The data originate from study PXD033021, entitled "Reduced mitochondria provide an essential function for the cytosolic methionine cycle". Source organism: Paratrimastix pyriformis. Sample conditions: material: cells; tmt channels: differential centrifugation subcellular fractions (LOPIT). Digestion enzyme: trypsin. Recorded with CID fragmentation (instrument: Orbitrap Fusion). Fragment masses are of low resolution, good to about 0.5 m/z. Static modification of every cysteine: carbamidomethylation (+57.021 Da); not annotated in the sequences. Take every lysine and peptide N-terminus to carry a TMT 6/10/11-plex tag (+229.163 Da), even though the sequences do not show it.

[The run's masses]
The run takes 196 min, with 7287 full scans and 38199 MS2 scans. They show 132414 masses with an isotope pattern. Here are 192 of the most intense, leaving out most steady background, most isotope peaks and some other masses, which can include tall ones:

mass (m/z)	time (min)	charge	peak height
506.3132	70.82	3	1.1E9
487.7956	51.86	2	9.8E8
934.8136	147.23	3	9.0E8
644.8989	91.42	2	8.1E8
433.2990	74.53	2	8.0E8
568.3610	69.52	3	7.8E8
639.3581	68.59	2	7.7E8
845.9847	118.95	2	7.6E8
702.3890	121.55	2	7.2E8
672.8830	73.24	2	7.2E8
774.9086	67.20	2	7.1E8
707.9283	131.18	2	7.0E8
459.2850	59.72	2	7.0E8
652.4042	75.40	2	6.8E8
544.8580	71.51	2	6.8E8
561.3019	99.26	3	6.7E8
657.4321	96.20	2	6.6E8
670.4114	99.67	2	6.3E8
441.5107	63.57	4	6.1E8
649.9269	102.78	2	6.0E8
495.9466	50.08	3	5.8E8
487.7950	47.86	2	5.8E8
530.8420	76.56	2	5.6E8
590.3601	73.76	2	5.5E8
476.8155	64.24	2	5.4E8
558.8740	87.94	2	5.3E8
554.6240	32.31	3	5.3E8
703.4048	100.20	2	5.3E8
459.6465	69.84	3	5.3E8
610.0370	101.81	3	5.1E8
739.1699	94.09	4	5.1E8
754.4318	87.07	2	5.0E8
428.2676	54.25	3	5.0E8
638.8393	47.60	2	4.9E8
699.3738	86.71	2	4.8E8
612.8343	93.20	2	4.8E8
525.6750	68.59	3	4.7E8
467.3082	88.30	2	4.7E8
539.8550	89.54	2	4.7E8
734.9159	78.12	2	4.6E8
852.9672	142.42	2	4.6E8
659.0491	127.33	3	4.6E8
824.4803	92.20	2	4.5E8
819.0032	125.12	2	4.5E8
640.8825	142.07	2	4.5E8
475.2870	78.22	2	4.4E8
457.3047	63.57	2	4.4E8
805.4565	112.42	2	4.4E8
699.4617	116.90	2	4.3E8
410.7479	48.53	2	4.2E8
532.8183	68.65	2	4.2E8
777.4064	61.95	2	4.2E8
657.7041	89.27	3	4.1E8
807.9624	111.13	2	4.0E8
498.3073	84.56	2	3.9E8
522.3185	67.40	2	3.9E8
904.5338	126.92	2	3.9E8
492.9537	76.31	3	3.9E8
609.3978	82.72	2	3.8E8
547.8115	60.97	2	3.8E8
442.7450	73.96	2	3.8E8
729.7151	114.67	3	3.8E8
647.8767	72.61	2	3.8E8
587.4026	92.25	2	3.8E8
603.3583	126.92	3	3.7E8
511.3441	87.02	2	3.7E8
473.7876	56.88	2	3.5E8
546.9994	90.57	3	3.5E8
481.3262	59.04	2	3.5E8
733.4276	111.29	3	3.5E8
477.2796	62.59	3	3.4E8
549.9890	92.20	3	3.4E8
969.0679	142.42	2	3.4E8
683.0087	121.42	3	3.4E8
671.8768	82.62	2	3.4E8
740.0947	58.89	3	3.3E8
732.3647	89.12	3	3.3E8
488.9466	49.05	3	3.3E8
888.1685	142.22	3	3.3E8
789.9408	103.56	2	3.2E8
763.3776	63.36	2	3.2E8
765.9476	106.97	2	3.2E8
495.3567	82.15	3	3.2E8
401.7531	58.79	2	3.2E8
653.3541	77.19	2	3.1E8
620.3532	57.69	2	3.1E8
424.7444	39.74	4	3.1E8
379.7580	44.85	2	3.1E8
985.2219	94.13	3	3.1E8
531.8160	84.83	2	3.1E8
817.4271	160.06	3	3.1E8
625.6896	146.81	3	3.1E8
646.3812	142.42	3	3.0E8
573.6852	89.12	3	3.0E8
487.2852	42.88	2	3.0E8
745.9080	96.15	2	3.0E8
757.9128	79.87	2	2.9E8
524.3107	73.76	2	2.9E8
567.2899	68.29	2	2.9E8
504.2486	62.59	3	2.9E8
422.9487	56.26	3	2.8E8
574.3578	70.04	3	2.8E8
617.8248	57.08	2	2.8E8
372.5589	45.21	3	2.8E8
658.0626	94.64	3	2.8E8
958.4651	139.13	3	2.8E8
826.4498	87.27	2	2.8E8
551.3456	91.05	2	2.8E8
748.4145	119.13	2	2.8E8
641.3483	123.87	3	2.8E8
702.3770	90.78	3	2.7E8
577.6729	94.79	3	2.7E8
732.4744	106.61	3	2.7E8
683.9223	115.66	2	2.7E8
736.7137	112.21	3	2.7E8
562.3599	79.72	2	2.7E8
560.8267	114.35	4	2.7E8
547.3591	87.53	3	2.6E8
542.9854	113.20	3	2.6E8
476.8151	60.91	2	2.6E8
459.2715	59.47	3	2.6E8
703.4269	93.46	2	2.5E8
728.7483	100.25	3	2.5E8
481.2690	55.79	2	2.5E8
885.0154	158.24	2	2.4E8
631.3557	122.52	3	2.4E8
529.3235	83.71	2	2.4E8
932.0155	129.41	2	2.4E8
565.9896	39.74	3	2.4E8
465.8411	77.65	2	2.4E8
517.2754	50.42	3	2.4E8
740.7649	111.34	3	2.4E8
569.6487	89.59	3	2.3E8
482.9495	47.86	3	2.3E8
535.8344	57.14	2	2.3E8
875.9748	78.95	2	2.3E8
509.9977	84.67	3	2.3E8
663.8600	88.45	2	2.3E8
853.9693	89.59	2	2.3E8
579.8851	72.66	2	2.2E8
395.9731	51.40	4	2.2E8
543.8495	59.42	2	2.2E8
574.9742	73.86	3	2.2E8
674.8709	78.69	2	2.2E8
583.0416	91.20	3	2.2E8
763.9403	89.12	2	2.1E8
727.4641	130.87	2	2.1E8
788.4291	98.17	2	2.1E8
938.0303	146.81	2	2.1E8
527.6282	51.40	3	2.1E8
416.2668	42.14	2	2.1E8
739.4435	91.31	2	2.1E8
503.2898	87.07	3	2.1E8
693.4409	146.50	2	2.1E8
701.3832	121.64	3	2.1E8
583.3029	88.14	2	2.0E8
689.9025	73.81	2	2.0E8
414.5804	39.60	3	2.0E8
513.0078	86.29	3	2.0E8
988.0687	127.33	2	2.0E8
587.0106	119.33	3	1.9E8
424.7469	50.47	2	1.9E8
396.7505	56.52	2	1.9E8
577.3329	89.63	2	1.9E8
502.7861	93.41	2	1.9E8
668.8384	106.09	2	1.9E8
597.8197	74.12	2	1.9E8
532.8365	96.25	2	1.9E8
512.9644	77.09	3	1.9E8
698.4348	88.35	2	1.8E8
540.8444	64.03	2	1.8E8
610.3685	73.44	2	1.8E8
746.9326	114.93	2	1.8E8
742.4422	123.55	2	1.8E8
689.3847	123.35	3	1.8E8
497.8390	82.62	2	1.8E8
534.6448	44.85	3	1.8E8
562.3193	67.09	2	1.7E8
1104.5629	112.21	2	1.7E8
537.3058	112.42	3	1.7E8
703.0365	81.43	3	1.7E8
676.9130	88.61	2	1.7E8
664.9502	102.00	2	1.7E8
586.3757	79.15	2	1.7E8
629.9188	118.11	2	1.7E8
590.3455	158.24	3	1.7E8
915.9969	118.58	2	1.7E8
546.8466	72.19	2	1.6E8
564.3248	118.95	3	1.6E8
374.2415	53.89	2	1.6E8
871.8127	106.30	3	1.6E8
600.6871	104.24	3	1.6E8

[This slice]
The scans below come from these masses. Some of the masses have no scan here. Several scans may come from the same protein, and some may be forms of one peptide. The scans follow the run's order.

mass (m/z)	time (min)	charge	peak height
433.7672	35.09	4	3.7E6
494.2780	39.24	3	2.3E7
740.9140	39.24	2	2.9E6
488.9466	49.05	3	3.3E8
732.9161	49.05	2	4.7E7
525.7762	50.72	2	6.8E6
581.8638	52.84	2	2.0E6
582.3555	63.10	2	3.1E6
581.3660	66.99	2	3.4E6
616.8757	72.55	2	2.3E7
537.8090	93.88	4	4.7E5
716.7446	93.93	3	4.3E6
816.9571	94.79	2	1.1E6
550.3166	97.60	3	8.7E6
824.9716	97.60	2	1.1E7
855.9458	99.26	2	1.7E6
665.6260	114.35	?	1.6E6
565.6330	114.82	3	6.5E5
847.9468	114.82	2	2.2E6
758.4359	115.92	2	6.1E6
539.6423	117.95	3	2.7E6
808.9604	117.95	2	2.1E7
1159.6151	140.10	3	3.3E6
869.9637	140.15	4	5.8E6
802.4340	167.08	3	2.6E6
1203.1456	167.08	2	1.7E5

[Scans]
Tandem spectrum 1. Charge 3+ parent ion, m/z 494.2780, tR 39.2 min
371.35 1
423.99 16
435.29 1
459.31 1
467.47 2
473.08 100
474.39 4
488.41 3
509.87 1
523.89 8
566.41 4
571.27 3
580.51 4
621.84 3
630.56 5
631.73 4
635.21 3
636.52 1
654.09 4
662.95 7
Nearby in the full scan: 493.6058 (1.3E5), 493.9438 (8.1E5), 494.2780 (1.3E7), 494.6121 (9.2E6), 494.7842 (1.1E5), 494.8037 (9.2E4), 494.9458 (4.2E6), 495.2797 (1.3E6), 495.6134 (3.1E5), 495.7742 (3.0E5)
Possible peptides:
1. GKSDAEIM(+15.99)R (prob. 98%)
Labelled peaks: b4++ at 423.99 | b6++ at 523.89 | b7++ at 580.51 | y5+ at 635.21 | b8++ at 654.09

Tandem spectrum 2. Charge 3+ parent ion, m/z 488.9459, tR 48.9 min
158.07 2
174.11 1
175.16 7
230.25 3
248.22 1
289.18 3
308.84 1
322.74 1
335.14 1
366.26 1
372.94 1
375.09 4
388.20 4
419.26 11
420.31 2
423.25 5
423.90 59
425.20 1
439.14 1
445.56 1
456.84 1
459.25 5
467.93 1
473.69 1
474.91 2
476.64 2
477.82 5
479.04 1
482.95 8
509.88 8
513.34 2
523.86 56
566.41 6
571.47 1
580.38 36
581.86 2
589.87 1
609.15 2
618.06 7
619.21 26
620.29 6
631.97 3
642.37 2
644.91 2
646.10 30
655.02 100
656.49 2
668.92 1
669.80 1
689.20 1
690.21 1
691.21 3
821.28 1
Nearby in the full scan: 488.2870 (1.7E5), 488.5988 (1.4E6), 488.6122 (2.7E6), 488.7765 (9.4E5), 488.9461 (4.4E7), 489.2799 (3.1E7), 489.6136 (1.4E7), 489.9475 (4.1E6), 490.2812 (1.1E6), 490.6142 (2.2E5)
Against scan 1, the neutral mass is about 16.00 Da lighter. Recurring here: scan 1's b4++, b6++ and b7++. Shifted by that mass, divided by the ion's charge: that scan's b8++ to 646.10, y5+ to 619.21.
Possible peptides:
1. GKSDAEIMR (prob. 99%)
Labelled peaks: y1+ at 175.16 | y2-NH3+ at 289.18 | y3+ at 419.26 | y3+ 13C at 420.31 | b4++ at 423.90 | b5++ at 459.25 | precursor-H2O+++ at 482.95 | b6++ at 523.86 | b7++ at 580.38 | y5+ at 619.21 | y5+ 13C at 620.29 | b8++ at 646.10

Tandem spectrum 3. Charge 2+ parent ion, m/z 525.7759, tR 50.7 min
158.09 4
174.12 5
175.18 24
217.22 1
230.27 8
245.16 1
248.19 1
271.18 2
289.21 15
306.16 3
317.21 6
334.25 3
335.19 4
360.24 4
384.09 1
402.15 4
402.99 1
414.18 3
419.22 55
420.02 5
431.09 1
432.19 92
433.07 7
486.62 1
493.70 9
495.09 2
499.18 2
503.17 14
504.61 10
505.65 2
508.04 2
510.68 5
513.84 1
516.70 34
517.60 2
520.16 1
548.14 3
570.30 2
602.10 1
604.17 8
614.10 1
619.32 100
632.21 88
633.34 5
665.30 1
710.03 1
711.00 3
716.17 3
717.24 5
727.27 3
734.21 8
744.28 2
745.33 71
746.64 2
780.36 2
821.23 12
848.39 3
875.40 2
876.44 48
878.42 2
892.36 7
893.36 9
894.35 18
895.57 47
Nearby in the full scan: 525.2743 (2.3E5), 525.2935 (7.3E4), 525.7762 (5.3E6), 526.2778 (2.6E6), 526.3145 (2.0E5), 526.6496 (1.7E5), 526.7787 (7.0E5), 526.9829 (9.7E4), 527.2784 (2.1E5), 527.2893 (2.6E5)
Relative to scan 2, this peptide measures about 414.28 Da lighter. The peaks in common include that scan's y1+, y3+ and y5+.
Possible peptides:
1. SDAEIMR (prob. 99%)
Labelled peaks: y1-NH3+ at 158.09 | y1+ at 175.18 | a1+ at 289.21 | y2+ at 306.16 | b1+ at 317.21 | y3-NH3+ at 402.15 | y3-NH3+ 13C at 402.99 | b2-H2O+ at 414.18 | y3+ at 419.22 | b2+ at 432.19 | b2+ 13C at 433.07 | b3+ at 503.17 | precursor-H2O++ at 516.70 | y5+ at 619.32 | b4+ at 632.21 | b4+ 13C at 633.34 | b5-H2O+ at 727.27 | b5+ at 745.33 | a6+ at 848.39 | b6+ at 876.44

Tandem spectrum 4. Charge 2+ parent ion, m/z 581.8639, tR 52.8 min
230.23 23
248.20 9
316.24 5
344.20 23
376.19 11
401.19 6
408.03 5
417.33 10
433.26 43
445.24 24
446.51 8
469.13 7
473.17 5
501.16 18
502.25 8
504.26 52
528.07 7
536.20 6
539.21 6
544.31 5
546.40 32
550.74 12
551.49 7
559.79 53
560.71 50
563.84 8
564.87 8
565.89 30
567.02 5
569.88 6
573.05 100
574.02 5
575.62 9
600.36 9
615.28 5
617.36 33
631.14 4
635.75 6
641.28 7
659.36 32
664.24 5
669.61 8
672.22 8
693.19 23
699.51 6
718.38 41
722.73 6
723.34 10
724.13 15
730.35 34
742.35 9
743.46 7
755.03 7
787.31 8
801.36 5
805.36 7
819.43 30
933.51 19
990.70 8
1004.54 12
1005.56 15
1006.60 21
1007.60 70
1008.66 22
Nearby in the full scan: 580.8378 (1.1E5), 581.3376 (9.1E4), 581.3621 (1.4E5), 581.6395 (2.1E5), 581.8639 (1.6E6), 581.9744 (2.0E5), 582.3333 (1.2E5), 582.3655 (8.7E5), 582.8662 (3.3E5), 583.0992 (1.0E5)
Possible peptides:
1. NTTLAGK (prob. 99%)
Labelled peaks: a1+ at 316.24 | b1+ at 344.20 | y1+ at 376.19 | a2+ at 417.33 | y2+ at 433.26 | b2+ at 445.24 | y3+ at 504.26 | b3+ at 546.40 | precursor-H2O++ at 573.05 | y4-NH3+ at 600.36 | y4+ at 617.36 | b4-H2O+ at 641.28 | b4+ at 659.36 | y5+ at 718.38 | b5+ at 730.35 | b6+ at 787.31 | y6+ at 819.43

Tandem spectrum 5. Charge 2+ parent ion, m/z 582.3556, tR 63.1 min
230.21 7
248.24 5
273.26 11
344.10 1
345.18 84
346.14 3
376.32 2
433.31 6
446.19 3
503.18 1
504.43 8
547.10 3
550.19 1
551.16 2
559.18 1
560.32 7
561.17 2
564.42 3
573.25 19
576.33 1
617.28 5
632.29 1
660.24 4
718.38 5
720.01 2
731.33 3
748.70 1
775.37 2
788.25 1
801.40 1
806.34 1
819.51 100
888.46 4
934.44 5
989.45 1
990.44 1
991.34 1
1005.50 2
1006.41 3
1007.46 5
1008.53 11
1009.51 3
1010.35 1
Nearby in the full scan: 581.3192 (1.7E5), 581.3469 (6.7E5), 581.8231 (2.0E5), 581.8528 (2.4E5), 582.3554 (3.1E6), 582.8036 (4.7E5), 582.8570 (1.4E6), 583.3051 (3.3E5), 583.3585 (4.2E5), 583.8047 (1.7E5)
Relative to scan 4, this peptide measures about 0.98 Da heavier. Recurring here: that scan's y1+, y2+, y3+, y4+, y5+ and y6+.
Possible peptides:
1. N(+0.98)TTLAGK (prob. 99%)
Labelled peaks: b1+ at 345.18 | y1+ at 376.32 | y2+ at 433.31 | b2+ at 446.19 | y3+ at 504.43 | b3+ at 547.10 | precursor-H2O++ at 573.25 | y4+ at 617.28 | b4+ at 660.24 | y5+ at 718.38 | b5+ at 731.33 | y6+ at 819.51

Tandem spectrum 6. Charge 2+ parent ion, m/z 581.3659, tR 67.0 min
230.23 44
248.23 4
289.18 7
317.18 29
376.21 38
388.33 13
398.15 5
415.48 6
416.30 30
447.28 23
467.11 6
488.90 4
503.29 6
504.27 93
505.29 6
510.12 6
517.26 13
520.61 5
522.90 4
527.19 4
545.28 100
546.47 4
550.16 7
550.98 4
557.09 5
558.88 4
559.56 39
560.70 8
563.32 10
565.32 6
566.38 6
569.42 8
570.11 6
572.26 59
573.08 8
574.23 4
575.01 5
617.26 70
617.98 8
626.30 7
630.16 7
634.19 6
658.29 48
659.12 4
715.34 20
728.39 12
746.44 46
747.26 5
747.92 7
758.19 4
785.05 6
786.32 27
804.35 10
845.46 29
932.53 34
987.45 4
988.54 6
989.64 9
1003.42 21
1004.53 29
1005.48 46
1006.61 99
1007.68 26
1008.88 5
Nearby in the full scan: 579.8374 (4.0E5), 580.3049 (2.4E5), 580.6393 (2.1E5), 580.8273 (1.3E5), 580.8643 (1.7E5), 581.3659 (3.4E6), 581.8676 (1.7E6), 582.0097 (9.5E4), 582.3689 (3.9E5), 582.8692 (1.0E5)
Possible peptides:
1. SVELGAK (prob. 99%)
Labelled peaks: a1+ at 289.18 | b1+ at 317.18 | y1+ at 376.21 | a2+ at 388.33 | b2-H2O+ at 398.15 | b2+ at 416.30 | y2+ at 447.28 | y3+ at 504.27 | y3+ 13C at 505.29 | a3+ at 517.26 | b3-H2O+ at 527.19 | b3+ at 545.28 | b3+ 13C at 546.47 | precursor-H2O++ at 572.26 | y4+ at 617.26 | b4+ at 658.29 | b4+ 13C at 659.12 | b5+ at 715.34 | y5-H2O+ at 728.39 | y5+ at 746.44 | y5+ 13C at 747.26 | b6+ at 786.32 | y6+ at 845.46

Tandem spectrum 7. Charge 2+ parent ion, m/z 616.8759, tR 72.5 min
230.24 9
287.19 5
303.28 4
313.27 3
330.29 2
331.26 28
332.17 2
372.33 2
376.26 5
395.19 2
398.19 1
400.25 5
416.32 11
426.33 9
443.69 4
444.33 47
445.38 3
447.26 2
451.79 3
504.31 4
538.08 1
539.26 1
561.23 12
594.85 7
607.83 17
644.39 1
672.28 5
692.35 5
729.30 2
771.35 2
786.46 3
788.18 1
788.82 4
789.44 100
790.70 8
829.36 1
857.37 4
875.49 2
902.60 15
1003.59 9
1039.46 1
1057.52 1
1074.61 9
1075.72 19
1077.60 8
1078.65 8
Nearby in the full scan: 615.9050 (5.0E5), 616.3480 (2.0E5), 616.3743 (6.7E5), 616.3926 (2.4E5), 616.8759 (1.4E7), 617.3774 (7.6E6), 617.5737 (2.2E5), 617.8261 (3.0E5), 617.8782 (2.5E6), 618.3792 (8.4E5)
Possible peptides:
1. TLPMGGAK (prob. 99%)
Labelled peaks: a1+ at 303.28 | b1+ at 331.26 | y1+ at 376.26 | y6++ at 395.19 | a2+ at 416.32 | b2-H2O+ at 426.33 | b2+ at 444.33 | b2+ 13C at 445.38 | y2+ at 447.26 | y7++ at 451.79 | y3+ at 504.31 | y4+ at 561.23 | precursor-H2O++ at 607.83 | b4+ at 672.28 | y5+ at 692.35 | b5+ at 729.30 | y6-H2O+ at 771.35 | b6+ at 786.46 | y6+ at 789.44 | b7+ at 857.37 | y7+ at 902.60

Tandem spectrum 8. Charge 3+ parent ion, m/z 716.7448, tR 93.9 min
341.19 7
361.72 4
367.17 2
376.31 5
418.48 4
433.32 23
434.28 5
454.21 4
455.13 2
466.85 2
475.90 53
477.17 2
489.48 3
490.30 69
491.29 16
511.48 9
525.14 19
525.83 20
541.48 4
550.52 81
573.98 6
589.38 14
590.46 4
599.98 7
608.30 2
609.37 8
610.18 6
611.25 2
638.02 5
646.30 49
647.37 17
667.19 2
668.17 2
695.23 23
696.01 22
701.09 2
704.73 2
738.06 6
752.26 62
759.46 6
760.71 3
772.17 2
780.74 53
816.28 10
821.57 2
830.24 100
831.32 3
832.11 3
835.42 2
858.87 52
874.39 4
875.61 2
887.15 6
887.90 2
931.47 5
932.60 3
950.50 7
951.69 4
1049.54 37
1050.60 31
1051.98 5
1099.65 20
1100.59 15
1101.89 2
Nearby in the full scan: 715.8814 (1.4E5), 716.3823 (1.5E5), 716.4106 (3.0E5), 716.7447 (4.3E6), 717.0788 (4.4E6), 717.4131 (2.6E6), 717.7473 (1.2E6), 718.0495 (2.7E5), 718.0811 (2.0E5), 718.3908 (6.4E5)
Possible peptides:
1. HIGANIDVPAGDIGVGGK (prob. 99%)
Labelled peaks: b5++ at 361.72 | b1+ at 367.17 | y1+ at 376.31 | y2+ at 433.32 | y2+ 13C at 434.28 | b7++ at 475.90 | y3+ at 490.30 | y3+ 13C at 491.29 | b8++ at 525.14 | y10++ at 550.52 | b9++ at 573.98 | y4+ at 589.38 | y4+ 13C at 590.46 | y11++ at 599.98 | b10++ at 609.37 | b11++ at 638.02 | y5+ at 646.30 | y5+ 13C at 647.37 | b12++ at 695.23 | b13++ at 752.26 | y6+ at 759.46 | b14++ at 780.74 | b15++ at 830.24 | b16++ at 858.87 | b17++ at 887.15 | y8+ at 931.47 | y8+ 13C at 932.60 | b7+ at 950.50 | b7+ 13C at 951.69 | b8+ at 1049.54 | b8+ 13C at 1050.60 | y10+ at 1099.65 | y10+ 13C at 1100.59

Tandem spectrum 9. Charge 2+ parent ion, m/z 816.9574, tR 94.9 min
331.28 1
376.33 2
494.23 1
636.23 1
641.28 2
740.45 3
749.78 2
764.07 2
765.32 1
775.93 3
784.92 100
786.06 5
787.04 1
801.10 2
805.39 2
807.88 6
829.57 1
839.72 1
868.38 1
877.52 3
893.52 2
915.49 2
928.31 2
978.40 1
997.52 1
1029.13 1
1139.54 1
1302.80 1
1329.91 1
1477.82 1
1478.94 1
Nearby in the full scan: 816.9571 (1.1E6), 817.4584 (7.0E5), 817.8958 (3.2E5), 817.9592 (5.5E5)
Possible peptides:
1. TYFVQEM(+15.99)LK (prob. 90%)
Labelled peaks: y1+ at 376.33 | b4+ at 740.45 | precursor-H2O++ at 807.88 | b5+ at 868.38

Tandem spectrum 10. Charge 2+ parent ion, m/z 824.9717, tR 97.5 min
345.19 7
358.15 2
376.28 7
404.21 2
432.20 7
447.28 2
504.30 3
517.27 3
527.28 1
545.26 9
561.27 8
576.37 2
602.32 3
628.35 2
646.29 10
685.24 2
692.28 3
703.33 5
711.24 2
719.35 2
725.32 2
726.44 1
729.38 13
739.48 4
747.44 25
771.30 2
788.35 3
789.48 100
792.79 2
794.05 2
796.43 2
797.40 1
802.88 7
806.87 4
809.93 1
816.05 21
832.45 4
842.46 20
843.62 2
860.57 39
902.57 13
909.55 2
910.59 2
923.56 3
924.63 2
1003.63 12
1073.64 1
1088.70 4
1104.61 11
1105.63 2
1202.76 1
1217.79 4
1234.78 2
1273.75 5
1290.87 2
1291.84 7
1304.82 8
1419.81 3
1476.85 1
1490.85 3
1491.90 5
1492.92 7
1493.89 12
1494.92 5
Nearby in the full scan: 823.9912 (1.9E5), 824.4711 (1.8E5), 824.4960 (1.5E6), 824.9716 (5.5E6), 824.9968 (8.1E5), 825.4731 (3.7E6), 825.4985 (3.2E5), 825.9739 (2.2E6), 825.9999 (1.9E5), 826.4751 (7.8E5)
Relative to scan 7, the neutral mass is about 416.19 Da heavier. The peaks in common include scan 7's y1+, y2+, y3+, y4+, y5+, y6+ and y7+. Moved by the same mass: scan 7's b1+ to 747.44 (b5+ here), b2+ to 860.57 (b6+ here), b4+ to 1088.70 (b8+ here), b7+ to 1273.75 (b11+ here).
Possible peptides:
1. N(+0.98)SLTTLPMGGAK (prob. 99%)
Labelled peaks: b1+ at 345.19 | y1+ at 376.28 | a2+ at 404.21 | b2+ at 432.20 | y2+ at 447.28 | y3+ at 504.30 | a3+ at 517.27 | b3-H2O+ at 527.28 | b3+ at 545.26 | y4+ at 561.27 | b4-H2O+ at 628.35 | b4+ at 646.29 | y5+ at 692.28 | b5-H2O+ at 729.38 | b5+ at 747.44 | y6+ at 789.48 | precursor-H2O++ at 816.05 | a6+ at 832.45 | b6-H2O+ at 842.46 | b6+ at 860.57 | y7+ at 902.57 | y8+ at 1003.63 | b8+ at 1088.70 | y9+ at 1104.61 | y9+ 13C at 1105.63 | y10+ at 1217.79 | b11+ at 1273.75 | y11+ at 1304.82

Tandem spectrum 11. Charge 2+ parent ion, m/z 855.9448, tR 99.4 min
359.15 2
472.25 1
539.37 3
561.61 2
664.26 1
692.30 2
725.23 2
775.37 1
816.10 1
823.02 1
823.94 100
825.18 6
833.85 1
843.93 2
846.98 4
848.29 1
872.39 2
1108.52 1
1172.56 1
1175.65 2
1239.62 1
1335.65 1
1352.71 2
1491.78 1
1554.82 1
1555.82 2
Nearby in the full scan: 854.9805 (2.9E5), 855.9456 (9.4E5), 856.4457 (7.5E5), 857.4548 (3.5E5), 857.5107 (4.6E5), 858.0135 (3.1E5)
Possible peptides:
1. EIGYM(+15.99)FGQ(+0.98)YK (prob. 90%)
Labelled peaks: b1+ at 359.15 | y2+ at 539.37 | precursor-H2O++ at 846.98 | b8+ at 1172.56

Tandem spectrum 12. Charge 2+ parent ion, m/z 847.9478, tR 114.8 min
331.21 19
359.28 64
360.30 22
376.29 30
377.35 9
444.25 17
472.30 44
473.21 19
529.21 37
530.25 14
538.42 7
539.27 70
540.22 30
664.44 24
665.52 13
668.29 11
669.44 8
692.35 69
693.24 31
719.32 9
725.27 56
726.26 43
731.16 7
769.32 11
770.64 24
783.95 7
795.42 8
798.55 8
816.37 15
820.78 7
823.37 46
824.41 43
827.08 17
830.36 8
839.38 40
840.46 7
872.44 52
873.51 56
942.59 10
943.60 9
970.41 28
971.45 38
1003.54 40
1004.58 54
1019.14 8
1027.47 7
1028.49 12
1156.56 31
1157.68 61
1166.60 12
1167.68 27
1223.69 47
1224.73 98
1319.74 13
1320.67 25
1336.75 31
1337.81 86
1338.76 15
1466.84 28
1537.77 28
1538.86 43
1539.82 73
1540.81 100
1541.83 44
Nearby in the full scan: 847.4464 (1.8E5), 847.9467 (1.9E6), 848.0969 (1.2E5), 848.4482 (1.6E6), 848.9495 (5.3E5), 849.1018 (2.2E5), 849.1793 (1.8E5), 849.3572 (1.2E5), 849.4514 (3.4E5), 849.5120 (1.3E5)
Against scan 11, this peptide measures about 15.99 Da lighter. Shared peaks include that scan's b1+ and y2+. Shifted by that mass: that scan's b8+ to 1156.56.
Possible peptides:
1. EIGYMFGQ(+0.98)YK (prob. 99%)
Labelled peaks: a1+ at 331.21 | b1+ at 359.28 | b1+ 13C at 360.30 | y1+ at 376.29 | y1+ 13C at 377.35 | a2+ at 444.25 | b2+ at 472.30 | b2+ 13C at 473.21 | b3+ at 529.21 | b3+ 13C at 530.25 | y2+ at 539.27 | y2+ 13C at 540.22 | a4+ at 664.44 | y3+ at 668.29 | b4+ at 692.35 | b4+ 13C at 693.24 | y4+ at 725.27 | a5+ at 795.42 | b5+ at 823.37 | y5+ at 872.44 | b6+ at 970.41 | y6+ at 1003.54 | b7+ at 1027.47 | b8+ at 1156.56 | y7+ at 1166.60 | y8+ at 1223.69 | b9+ or y9-NH3+ at 1319.74 | y9+ at 1336.75

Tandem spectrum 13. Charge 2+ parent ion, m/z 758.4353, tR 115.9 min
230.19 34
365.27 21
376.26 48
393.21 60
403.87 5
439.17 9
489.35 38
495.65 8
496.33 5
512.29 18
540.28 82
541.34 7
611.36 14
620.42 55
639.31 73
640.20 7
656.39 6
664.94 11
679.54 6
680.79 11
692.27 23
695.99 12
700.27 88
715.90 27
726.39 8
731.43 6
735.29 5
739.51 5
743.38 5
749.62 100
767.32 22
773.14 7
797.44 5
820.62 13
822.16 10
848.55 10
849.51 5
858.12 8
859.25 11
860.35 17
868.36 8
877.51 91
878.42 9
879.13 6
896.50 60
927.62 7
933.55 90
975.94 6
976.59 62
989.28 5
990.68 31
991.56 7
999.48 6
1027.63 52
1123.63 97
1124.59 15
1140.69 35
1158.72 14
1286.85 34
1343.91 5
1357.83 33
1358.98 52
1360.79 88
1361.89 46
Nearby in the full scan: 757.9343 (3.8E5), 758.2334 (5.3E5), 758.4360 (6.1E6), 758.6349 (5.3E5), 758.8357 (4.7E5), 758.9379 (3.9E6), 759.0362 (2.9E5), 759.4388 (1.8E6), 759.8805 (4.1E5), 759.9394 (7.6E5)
Possible peptides:
1. YFVQEMLK (prob. 99%)
Labelled peaks: a1+ at 365.27 | y1+ at 376.26 | b1+ at 393.21 | y5++ at 439.17 | y2+ at 489.35 | a2+ at 512.29 | b2+ at 540.28 | b2+ 13C at 541.34 | a3+ at 611.36 | y3+ at 620.42 | b3+ at 639.31 | b3+ 13C at 640.20 | y4-H2O+ at 731.43 | a4+ at 739.51 | precursor-H2O++ at 749.62 | b4+ at 767.32 | y5+ at 877.51 | b5+ at 896.50 | y6+ at 976.59 | a6+ at 999.48 | b6+ at 1027.63 | y7+ at 1123.63 | y7+ 13C at 1124.59 | b7+ at 1140.69

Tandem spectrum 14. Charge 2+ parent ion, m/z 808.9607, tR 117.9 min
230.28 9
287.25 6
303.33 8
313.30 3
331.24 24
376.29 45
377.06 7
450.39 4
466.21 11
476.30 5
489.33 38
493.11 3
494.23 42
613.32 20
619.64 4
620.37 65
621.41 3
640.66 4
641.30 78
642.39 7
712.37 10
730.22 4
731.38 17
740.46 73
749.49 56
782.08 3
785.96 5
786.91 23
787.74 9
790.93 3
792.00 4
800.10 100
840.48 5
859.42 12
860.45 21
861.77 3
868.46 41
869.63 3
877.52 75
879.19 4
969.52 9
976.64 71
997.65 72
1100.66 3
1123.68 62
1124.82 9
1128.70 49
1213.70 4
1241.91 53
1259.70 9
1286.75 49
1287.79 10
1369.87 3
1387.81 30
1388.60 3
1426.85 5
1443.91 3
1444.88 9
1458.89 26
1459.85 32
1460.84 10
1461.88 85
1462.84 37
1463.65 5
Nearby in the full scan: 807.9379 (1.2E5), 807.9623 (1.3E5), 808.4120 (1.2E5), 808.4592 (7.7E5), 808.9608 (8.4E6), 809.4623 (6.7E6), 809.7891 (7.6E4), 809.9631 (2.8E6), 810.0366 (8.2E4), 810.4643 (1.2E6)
Relative to scan 9, this peptide measures about 15.99 Da lighter. The peaks in common include that scan's b4+, b5+ and y1+.
Possible peptides:
1. TYFVQEMLK (prob. 99%)
Labelled peaks: a1+ at 303.33 | b1+ at 331.24 | y1+ at 376.29 | a2+ at 466.21 | b2-H2O+ at 476.30 | y2+ at 489.33 | b2+ at 494.23 | a3+ at 613.32 | y3+ at 620.37 | y3+ 13C at 621.41 | b3+ at 641.30 | b3+ 13C at 642.39 | a4+ at 712.37 | y4-H2O+ at 731.38 | b4+ at 740.46 | y4+ at 749.49 | precursor-H2O++ at 800.10 | a5+ at 840.48 | y5-NH3+ at 860.45 | b5+ at 868.46 | b5+ 13C at 869.63 | y5+ at 877.52 | a6+ at 969.52 | y6+ at 976.64 | b6+ at 997.65 | a7+ at 1100.66 | y7+ at 1123.68 | y7+ 13C at 1124.82 | b7+ at 1128.70 | a8+ at 1213.70 | y8+ at 1286.75 | y8+ 13C at 1287.79

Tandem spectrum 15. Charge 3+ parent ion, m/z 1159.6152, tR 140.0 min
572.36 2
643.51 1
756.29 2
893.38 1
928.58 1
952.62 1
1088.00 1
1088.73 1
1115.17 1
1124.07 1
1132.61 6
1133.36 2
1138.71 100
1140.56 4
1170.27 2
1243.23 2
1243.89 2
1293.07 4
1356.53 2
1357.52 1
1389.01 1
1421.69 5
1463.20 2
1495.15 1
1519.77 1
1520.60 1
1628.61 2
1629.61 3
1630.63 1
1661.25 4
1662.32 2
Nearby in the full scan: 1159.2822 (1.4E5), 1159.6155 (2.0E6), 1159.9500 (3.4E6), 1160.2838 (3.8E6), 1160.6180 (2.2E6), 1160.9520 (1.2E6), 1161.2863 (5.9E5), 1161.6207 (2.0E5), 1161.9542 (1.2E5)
Possible peptides:
1. GQTWGGSLIRPEATGYGLTYFVQEM(+15.99)LK (prob. 90%)
Labelled peaks: b12++ at 756.29 | b22++ at 1293.07 | b23++ at 1356.53 | b24++ at 1421.69

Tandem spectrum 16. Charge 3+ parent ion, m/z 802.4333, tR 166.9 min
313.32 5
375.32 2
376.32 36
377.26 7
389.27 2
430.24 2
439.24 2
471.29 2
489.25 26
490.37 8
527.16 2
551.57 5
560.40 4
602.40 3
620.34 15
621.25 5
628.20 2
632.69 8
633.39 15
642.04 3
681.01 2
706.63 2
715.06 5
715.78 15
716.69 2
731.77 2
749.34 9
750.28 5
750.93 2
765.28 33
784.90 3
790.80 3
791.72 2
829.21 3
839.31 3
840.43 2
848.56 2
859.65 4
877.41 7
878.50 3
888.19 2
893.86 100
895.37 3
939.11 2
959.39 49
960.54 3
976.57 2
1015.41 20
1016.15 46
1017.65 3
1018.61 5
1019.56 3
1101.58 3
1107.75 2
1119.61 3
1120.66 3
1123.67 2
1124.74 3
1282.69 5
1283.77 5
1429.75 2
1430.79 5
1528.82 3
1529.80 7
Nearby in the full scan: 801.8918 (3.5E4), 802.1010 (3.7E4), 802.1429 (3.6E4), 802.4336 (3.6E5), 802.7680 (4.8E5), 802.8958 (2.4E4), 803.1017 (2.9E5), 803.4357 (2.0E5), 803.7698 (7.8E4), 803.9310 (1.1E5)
Against scan 14, the neutral mass is about 788.37 Da heavier. Shared peaks include scan 14's y1+, y2+, y3+, y4+, y5+, y6+ and y7+. Shifted by that mass: that scan's b1+ to 1119.61 (b9+ here), b2+ to 1282.69 (b10+ here), b3+ to 1429.75 (b11+ here), b4+ to 1528.82 (b12+ here).
Possible peptides:
1. PEATGYGLTYFVQEMLK (prob. 99%)
Labelled peaks: y4++ at 375.32 | y1+ at 376.32 | y1+ 13C at 377.26 | y2+ at 489.25 | y2+ 13C at 490.37 | b3+ at 527.16 | b9++ at 560.40 | y3-H2O+ at 602.40 | y3+ at 620.34 | y3+ 13C at 621.25 | b4+ at 628.20 | b10++ at 642.04 | b11++ at 715.78 | y4+ at 749.34 | y4+ 13C at 750.28 | y10++ at 750.93 | b12++ at 765.28 | b6+ at 848.56 | y5+ at 877.41 | y5+ 13C at 878.50 | b14++ at 893.86 | b15++ at 959.39 | y6+ at 976.57 | b16++ at 1015.41 | b8+ at 1018.61 | b8+ 13C at 1019.56 | b9-H2O+ at 1101.58 | b9+ at 1119.61 | b9+ 13C at 1120.66 | y7+ at 1123.67 | b10+ at 1282.69 | b10+ 13C at 1283.77 | b11+ at 1429.75 | b12+ at 1528.82

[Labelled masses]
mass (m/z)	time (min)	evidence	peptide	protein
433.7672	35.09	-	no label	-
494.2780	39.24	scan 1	GKSDAEIM(+15.99)R	Glutamate dehydrogenase (A0ABQ8UHX7)
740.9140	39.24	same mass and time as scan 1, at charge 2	GKSDAEIM(+15.99)R	Glutamate dehydrogenase (A0ABQ8UHX7)
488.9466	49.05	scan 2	GKSDAEIMR	Glutamate dehydrogenase (A0ABQ8UHX7)
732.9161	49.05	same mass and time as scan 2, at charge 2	GKSDAEIMR	Glutamate dehydrogenase (A0ABQ8UHX7)
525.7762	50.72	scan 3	SDAEIMR	Glutamate dehydrogenase (A0ABQ8UHX7)
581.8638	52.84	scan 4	NTTLAGK	Glutamate dehydrogenase (A0ABQ8UHX7)
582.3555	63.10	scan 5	N(+0.98)TTLAGK	Glutamate dehydrogenase (A0ABQ8UHX7)
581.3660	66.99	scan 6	SVELGAK	Glutamate dehydrogenase (A0ABQ8UHX7)
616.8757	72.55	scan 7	TLPMGGAK	Glutamate dehydrogenase (A0ABQ8UHX7)
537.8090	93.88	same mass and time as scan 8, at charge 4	HIGANIDVPAGDIGVGGK	Glutamate dehydrogenase (A0ABQ8UHX7)
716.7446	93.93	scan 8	HIGANIDVPAGDIGVGGK	Glutamate dehydrogenase (A0ABQ8UHX7)
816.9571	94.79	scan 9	TYFVQEM(+15.99)LK	Glutamate dehydrogenase (A0ABQ8UHX7)
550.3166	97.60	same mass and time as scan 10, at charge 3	N(+0.98)SLTTLPMGGAK	Glutamate dehydrogenase (A0ABQ8UHX7)
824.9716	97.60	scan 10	N(+0.98)SLTTLPMGGAK	Glutamate dehydrogenase (A0ABQ8UHX7)
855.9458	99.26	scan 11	EIGYM(+15.99)FGQ(+0.98)YK	Glutamate dehydrogenase (A0ABQ8UHX7)
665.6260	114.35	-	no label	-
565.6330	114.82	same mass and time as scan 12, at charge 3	EIGYMFGQ(+0.98)YK	Glutamate dehydrogenase (A0ABQ8UHX7)
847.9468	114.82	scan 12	EIGYMFGQ(+0.98)YK	Glutamate dehydrogenase (A0ABQ8UHX7)
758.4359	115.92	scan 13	YFVQEMLK	Glutamate dehydrogenase (A0ABQ8UHX7)
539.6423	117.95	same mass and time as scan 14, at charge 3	TYFVQEMLK	Glutamate dehydrogenase (A0ABQ8UHX7)
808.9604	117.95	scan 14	TYFVQEMLK	Glutamate dehydrogenase (A0ABQ8UHX7)
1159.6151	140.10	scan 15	GQTWGGSLIRPEATGYGLTYFVQEM(+15.99)LK	Glutamate dehydrogenase (A0ABQ8UHX7)
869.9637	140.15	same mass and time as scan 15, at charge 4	GQTWGGSLIRPEATGYGLTYFVQEM(+15.99)LK	Glutamate dehydrogenase (A0ABQ8UHX7)
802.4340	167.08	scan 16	PEATGYGLTYFVQEMLK	Glutamate dehydrogenase (A0ABQ8UHX7)
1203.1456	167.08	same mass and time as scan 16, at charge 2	PEATGYGLTYFVQEMLK	Glutamate dehydrogenase (A0ABQ8UHX7)

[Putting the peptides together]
- Scans 1, 2, 3, 4, 5, 6, 7, 8, 9, 10, 11, 12, 13, 14, 15 and 16: 12 peptides of Glutamate dehydrogenase (PAPYR_6291, A0ABQ8UHX7). These scans cover residues 115-126, 135-143, 155-182, 196-222, 225-231 and 249-255 of its 447 residues.